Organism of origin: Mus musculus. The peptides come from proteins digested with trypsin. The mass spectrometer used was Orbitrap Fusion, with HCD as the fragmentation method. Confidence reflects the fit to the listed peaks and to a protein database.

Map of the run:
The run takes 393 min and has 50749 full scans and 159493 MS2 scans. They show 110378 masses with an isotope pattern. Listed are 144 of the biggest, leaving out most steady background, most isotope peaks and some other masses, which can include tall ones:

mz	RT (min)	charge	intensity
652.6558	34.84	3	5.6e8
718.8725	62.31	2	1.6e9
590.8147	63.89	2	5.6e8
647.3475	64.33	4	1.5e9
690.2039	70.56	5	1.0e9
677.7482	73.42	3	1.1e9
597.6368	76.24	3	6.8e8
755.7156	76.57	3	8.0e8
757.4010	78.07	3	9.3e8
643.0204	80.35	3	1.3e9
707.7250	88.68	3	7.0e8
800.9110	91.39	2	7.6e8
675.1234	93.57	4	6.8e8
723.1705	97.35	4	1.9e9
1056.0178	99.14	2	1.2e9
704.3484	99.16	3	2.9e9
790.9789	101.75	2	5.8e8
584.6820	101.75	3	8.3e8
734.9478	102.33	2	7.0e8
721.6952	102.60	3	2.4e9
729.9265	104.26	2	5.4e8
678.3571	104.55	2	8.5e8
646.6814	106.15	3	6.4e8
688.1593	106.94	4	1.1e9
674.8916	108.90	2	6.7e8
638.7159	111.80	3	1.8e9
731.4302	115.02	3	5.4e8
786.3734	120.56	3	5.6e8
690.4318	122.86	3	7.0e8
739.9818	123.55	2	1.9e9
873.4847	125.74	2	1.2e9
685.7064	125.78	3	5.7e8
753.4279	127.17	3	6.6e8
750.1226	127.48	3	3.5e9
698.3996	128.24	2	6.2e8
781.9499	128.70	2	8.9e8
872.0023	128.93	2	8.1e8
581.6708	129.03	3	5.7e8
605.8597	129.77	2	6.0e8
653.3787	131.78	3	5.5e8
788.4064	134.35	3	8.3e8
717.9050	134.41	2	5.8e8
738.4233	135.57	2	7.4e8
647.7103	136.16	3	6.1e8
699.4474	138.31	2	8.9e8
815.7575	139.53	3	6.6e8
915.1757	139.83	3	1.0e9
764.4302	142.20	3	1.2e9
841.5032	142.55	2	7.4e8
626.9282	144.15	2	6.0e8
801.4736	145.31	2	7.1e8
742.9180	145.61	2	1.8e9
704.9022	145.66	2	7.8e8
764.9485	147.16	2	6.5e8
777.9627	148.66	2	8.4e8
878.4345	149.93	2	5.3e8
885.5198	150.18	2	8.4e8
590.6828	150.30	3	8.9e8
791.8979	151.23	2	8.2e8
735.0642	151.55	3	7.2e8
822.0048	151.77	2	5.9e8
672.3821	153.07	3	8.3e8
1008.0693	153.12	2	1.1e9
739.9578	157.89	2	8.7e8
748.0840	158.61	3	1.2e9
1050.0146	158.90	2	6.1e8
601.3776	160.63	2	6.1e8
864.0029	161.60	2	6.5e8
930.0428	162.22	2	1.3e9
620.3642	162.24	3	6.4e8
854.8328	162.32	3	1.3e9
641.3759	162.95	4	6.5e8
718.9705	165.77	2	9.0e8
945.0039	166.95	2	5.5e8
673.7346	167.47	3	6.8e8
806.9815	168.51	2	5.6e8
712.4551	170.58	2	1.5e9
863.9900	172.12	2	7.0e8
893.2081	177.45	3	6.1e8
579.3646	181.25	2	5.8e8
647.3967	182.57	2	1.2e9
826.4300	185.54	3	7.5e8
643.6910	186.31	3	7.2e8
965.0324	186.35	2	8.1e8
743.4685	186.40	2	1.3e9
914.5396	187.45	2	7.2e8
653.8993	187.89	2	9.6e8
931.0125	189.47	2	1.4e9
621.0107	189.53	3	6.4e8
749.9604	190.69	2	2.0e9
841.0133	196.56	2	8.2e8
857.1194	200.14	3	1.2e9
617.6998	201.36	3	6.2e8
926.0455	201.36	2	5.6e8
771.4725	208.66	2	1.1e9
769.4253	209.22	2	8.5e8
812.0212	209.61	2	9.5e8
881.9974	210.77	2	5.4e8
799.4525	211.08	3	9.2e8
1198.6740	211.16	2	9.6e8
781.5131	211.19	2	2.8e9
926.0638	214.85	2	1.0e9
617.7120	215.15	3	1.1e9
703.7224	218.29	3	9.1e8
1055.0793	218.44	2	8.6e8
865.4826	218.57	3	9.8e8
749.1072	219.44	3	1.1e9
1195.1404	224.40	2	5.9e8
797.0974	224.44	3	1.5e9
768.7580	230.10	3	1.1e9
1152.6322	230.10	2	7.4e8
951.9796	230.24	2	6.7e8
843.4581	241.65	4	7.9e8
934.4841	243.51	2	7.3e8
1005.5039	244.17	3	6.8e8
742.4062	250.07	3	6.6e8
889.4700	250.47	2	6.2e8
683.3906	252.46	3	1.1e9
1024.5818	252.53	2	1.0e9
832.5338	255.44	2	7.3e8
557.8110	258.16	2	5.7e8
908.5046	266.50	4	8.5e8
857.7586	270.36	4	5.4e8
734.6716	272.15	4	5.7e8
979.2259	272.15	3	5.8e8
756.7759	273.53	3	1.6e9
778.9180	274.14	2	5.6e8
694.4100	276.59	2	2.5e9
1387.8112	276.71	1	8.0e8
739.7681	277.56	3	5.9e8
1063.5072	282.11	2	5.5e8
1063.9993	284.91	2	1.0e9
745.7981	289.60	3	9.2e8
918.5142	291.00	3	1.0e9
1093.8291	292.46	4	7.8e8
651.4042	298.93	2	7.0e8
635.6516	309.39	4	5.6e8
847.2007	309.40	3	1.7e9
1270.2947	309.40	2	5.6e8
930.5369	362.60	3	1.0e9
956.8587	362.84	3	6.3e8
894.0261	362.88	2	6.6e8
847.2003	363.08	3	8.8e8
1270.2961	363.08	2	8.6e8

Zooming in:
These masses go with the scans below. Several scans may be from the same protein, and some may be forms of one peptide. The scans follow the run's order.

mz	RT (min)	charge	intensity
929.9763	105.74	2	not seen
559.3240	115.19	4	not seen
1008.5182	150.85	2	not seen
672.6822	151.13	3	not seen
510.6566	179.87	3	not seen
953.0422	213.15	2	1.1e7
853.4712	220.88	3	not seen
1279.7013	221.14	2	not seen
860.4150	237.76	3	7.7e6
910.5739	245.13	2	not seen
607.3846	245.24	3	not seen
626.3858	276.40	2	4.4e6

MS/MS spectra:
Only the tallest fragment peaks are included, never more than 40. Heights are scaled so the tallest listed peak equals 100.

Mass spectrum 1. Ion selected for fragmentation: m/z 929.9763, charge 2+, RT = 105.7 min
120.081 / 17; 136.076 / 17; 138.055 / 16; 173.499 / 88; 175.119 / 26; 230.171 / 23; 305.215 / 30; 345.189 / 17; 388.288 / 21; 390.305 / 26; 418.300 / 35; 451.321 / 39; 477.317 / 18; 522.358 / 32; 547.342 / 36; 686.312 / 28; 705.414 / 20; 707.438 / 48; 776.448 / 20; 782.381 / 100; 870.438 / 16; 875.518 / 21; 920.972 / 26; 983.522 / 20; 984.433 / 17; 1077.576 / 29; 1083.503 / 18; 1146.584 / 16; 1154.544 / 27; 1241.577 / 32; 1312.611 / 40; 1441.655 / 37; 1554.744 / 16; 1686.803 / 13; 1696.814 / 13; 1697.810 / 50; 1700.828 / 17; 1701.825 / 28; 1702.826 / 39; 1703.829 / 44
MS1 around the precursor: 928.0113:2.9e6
What each peak is:
y8	782.381
y14	1312.611
y15	1441.655
b2	547.342
b1	418.300
y13	1241.577
cleaved tag	305.215
b8	1077.576
y12	1154.544
precursor-18(2+)	920.972
y1	175.119
a1	390.305
b6	875.518
b5	776.448
b4	705.414
y11	1083.503
y10	984.433
imm F	120.081
Peptide matches:
1. [TMTpro]-LEASAVSDSGSFAASR: firm, 99%
Source protein: DNA polymerase alpha catalytic subunit (Pola1, P33609)

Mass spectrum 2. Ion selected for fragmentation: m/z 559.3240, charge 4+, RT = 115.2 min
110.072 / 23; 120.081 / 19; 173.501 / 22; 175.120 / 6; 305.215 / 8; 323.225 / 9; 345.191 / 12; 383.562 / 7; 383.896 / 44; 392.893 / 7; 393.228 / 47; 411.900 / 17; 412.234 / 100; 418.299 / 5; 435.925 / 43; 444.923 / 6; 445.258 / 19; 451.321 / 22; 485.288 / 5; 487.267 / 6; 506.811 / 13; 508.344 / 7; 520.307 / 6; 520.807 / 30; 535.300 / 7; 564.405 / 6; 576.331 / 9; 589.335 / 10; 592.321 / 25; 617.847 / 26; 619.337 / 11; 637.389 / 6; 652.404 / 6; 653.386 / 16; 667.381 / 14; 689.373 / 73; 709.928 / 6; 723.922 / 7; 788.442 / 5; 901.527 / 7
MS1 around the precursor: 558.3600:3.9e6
What each peak is: nothing assigned
Peptide matches: none found

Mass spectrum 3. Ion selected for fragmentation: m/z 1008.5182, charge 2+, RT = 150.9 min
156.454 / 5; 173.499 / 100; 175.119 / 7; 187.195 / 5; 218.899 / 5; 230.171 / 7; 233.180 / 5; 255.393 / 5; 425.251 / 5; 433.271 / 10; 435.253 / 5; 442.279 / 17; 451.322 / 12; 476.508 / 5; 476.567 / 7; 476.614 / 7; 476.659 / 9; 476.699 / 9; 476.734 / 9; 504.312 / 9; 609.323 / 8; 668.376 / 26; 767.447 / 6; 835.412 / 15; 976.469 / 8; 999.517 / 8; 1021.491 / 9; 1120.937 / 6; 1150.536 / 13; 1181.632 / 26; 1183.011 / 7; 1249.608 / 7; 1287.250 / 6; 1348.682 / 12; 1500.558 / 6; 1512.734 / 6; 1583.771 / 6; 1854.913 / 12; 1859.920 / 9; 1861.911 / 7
What each peak is:
y10	1181.632
y6	668.376
y4	442.279
b5	835.412
b7	1150.536
b9	1348.682
b1	433.271
b6	1021.491
b2	504.312
precursor-18(2+)	999.517
b8	1249.608
y1	175.119
y7	767.447
y14	1583.771
y13	1512.734
y4-17	425.251
Peptide matches:
1. [TMTpro]-QASEDWEVVPEPVAR: firm, 99%
Source protein: Deoxycytidine kinase (Dck, P43346)

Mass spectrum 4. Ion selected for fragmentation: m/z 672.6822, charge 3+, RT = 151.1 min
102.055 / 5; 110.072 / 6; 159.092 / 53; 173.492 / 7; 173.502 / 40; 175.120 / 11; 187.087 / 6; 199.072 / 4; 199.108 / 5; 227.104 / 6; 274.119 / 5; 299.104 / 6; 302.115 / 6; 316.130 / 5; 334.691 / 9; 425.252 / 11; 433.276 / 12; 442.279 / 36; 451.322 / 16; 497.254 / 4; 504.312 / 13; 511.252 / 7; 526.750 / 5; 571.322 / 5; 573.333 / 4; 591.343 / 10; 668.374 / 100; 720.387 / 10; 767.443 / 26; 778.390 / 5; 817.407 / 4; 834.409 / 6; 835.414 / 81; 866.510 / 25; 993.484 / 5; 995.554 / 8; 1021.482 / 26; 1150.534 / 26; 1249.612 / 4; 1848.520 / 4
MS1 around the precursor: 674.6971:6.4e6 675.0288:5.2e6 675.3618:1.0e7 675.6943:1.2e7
The same neutral mass as scan 3, in a different charge state and at about the same time. Shared peaks include scan 3's b2, b5, b7, b8, y1, y4, y6 and y7.
What each peak is:
y6	668.374
b5	835.414
imm W	159.092
y4	442.279
b7	1150.534
y7	767.443
y8	866.510
b2	504.312
b1	433.276
y4-17	425.252
y1	175.120
b4	720.387
b3	591.343
y6(2+)	334.691
y9	995.554
int PE	227.104
int DW	302.115
int DW-28	274.119
int PE-28	199.108
int WE	316.130
imm E	102.055
y5	571.322
b8	1249.612
b3-18	573.333
b5-18	817.407
Peptide matches:
1. [TMTpro]-QASEDWEVVPEPVAR: firm, 99%
Source protein: Deoxycytidine kinase (Dck, P43346)

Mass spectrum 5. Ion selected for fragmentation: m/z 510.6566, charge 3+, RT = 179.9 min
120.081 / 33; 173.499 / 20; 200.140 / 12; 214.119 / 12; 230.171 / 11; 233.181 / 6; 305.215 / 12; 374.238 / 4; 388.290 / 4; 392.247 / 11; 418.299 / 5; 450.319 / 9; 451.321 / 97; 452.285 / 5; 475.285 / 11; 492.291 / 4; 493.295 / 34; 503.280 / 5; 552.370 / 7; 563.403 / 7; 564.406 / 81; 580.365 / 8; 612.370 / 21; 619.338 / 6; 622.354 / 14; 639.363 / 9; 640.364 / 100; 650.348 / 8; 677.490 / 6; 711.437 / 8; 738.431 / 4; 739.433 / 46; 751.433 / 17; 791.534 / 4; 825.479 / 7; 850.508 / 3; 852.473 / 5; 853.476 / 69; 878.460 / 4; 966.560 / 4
What each peak is:
b3	640.364
y1	451.321
y2	564.406
b5	853.476
b4	739.433
b2	493.295
imm F	120.081
a3	612.370
b3-18	622.354
cleaved tag	305.215
int VN	214.119
b1	392.247
b2-18	475.285
a4	711.437
a5	825.479
y3	677.490
y4	791.534
b6	966.560
Peptide matches:
1. [TMTpro]-STFVNILK[TMTpro]: firm, 99%
Source protein: Deoxycytidine kinase (Dck, P43346)

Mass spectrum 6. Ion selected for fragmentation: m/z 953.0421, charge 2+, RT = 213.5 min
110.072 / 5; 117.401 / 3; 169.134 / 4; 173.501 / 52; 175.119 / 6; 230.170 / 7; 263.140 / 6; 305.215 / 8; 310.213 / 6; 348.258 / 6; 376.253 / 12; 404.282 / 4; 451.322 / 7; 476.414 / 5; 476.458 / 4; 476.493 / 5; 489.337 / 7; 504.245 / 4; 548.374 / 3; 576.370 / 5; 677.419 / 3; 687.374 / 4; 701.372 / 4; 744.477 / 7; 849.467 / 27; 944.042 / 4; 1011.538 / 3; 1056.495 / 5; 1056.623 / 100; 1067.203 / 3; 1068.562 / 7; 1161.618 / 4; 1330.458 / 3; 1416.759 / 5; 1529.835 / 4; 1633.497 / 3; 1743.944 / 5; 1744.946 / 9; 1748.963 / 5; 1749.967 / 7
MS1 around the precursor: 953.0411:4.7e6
What each peak is:
y9	1056.623
b6	849.467
b1	376.253
cleaved tag	305.215
y6	744.477
b2	489.337
a1	348.258
y1	175.119
int PVL	310.213
y13	1416.759
b3	576.370
b9	1161.618
y14	1529.835
precursor-18(2+)	944.042
a3	548.374
b4	677.419
Peptide matches:
1. [TMTpro]-ALSTGDPSQPVLLFR: firm, 99%
Source protein: Inosine triphosphate pyrophosphatase (Itpa, Q9D892)

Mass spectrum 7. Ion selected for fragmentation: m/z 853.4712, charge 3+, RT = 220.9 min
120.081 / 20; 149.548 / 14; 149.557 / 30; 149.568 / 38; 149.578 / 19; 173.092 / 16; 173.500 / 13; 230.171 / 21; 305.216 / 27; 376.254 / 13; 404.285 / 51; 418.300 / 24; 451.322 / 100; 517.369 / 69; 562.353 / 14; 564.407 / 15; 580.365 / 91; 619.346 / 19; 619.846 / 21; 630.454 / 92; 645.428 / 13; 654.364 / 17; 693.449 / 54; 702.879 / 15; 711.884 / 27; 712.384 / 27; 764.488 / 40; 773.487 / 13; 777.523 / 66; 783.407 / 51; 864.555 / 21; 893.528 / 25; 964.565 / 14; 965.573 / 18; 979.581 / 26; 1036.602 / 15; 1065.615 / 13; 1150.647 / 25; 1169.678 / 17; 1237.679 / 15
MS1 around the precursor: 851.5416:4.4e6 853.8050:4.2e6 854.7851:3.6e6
What each peak is:
y1	451.322
b3	630.454
y2	580.365
b2	517.369
b4	777.523
y3	693.449
b1	404.285
y4	764.488
cleaved tag	305.216
b6	979.581
y5	893.528
b8	1150.647
b5	864.555
imm F	120.081
int AT	173.092
b7	1036.602
b9	1237.679
y2-18	562.353
y6	964.565
y7	1065.615
Peptide matches:
1. [TMTpro]-VLLFSDGNSQGATAEAIEK[TMTpro]: firm, 99%
Source protein: Collagen alpha-1(VI) chain (Col6a1, Q04857)

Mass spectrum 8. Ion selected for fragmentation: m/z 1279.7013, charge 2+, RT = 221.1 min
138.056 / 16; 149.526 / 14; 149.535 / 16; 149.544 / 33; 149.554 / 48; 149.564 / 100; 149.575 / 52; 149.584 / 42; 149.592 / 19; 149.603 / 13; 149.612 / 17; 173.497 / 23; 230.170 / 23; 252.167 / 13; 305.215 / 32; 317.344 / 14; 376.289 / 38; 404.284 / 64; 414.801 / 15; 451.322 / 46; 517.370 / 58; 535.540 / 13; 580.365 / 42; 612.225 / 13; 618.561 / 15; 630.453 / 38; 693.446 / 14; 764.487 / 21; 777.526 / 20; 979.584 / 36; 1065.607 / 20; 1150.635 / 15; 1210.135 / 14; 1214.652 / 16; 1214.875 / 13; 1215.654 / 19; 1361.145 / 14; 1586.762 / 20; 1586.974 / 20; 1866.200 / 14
The same neutral mass as scan 7, at another charge and at about the same time. The peaks in common include scan 7's b4, b6, b8, y1, y2, y3, y4 and y7.
What each peak is:
b1	404.284
b2	517.370
y1	451.322
y2	580.365
a1	376.289
b3	630.453
b6	979.584
cleaved tag	305.215
y4	764.487
y7	1065.607
b4	777.526
b8	1150.635
y3	693.446
Peptide matches:
1. [TMTpro]-VLLFSDGNSQGATAEAIEK[TMTpro]: firm, 99%
Source protein: Collagen alpha-1(VI) chain (Col6a1, Q04857)

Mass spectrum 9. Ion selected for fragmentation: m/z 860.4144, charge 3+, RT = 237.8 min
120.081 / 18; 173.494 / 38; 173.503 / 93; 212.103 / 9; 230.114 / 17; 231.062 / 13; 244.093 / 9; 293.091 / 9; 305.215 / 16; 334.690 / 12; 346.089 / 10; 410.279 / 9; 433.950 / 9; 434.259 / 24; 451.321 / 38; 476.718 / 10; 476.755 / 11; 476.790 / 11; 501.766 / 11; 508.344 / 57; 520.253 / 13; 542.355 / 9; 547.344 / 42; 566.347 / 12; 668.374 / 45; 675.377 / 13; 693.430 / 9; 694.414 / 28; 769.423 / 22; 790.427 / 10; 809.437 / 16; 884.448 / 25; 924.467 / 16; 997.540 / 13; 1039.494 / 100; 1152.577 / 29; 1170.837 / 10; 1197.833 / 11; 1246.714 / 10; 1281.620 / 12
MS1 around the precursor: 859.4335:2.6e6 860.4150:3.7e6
What each peak is:
b6	1039.494
y2	508.344
y3	668.374
b2	547.344
y1	451.321
b7	1152.577
b3	694.414
y5	884.448
b1	434.259
y4	769.423
imm F	120.081
b4	809.437
b5	924.467
cleaved tag	305.215
int DD	231.062
y6	997.540
y3(2+)	334.690
b8	1281.620
int DDD	346.089
Peptide matches:
1. [TMTpro]-EIFDDDLEDDALDTC[Carbamidomethyl]GK[TMTpro]: firm, 99%
Source protein: DNA polymerase alpha catalytic subunit (Pola1, P33609)

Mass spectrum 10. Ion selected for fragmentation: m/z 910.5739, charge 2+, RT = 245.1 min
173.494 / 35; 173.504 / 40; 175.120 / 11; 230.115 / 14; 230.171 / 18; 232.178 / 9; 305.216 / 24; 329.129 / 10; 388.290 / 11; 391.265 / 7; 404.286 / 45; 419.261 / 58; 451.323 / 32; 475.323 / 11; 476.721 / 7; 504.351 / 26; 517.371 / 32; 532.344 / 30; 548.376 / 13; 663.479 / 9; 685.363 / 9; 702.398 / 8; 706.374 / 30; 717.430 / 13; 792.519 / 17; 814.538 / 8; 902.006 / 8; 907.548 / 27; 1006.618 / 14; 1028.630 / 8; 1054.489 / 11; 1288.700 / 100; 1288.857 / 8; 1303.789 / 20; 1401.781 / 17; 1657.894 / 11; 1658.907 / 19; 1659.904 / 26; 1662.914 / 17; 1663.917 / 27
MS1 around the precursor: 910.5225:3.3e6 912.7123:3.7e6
What each peak is:
b1	404.286
y1	451.323
b2	517.371
y5	907.548
cleaved tag	305.216
y9	1303.789
y4	792.519
y6	1006.618
y3	663.479
b7	1028.630
b5	814.538
Peptide matches:
1. [TMTpro]-VLPSIVN[Deamidated]EVLK[TMTpro]: firm, 99%
Source protein: Prohibitin-2 (Phb2, O35129)

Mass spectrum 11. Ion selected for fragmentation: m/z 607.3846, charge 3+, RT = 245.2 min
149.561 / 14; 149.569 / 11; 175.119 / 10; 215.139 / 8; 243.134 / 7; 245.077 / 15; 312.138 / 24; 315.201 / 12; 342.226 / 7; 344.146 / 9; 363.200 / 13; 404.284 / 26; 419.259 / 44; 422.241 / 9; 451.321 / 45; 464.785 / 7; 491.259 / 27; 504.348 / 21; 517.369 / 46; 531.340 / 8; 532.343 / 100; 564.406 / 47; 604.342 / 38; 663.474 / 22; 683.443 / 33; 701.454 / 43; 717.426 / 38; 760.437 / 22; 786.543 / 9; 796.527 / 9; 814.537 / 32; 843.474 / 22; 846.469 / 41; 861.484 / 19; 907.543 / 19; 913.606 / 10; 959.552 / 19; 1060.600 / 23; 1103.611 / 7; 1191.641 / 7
Same neutral mass as scan 10, at another charge and at about the same time. Shared peaks include that scan's b1, b2, b5, y1, y3 and y5.
What each peak is:
y2	564.406
b2	517.369
y1	451.321
b4	701.454
b4-18	683.443
b5	814.537
b1	404.284
y3	663.474
y5	907.543
b6	913.606
a5	786.543
int VN[Deamidated]E	344.146
b5-18	796.527
Peptide matches:
1. [TMTpro]-VLPSIVN[Deamidated]EVLK[TMTpro]: good, 95%
Source protein: Prohibitin-2 (Phb2, O35129)

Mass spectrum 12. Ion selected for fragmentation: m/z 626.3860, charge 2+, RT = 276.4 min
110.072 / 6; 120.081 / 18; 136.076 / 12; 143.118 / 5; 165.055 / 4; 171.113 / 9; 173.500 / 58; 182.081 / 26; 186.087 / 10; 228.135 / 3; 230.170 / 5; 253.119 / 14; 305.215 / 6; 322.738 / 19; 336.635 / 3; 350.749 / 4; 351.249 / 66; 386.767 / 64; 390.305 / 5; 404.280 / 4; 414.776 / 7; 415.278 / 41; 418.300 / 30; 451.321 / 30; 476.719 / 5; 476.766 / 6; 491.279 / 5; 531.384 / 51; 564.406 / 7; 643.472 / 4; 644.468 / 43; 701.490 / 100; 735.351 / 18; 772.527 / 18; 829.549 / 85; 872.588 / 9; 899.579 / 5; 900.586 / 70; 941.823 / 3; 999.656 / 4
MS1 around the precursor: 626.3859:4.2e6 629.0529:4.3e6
What each peak is:
b4	701.490
b6	829.549
b7	900.586
b2	531.384
b3	644.468
b1	418.300
y1	182.081
b5	772.527
y2	253.119
imm Y	136.076
int GAG	186.087
int LG	171.113
a7	872.588
cleaved tag	305.215
a1	390.305
int LG-28	143.118
b8	999.656
int GAV	228.135
Peptide matches:
1. [TMTpro]-LLLGAGAVAY: firm, 99%
Source protein: Prohibitin-2 (Phb2, O35129)

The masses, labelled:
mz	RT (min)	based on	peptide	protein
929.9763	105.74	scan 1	[TMTpro]-LEASAVSDSGSFAASR	Pola1
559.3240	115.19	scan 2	unassigned	-
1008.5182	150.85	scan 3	[TMTpro]-QASEDWEVVPEPVAR	Dck
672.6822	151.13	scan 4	[TMTpro]-QASEDWEVVPEPVAR	Dck
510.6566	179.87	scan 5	[TMTpro]-STFVNILK[TMTpro]	Dck
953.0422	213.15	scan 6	[TMTpro]-ALSTGDPSQPVLLFR	Itpa
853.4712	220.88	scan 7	[TMTpro]-VLLFSDGNSQGATAEAIEK[TMTpro]	Col6a1
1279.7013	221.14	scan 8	[TMTpro]-VLLFSDGNSQGATAEAIEK[TMTpro]	Col6a1
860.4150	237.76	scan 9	[TMTpro]-EIFDDDLEDDALDTC[Carbamidomethyl]GK[TMTpro]	Pola1
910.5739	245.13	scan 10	[TMTpro]-VLPSIVN[Deamidated]EVLK[TMTpro]	Phb2
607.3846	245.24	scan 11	[TMTpro]-VLPSIVN[Deamidated]EVLK[TMTpro]	Phb2
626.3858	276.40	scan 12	[TMTpro]-LLLGAGAVAY	Phb2

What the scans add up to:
- Scans 1 and 9: 2 peptides of DNA polymerase alpha catalytic subunit (Pola1, P33609). These scans cover residues 11-26 and 99-115 of its 1465 residues.
- Scans 3, 4 and 5: 2 peptides of Deoxycytidine kinase (Dck, P43346). These scans cover residues 35-57 of its 260 residues.
- Scans 10, 11 and 12: 2 peptides of Prohibitin-2 (Phb2, O35129). These scans cover residues 25-34 and 132-142 of its 299 residues.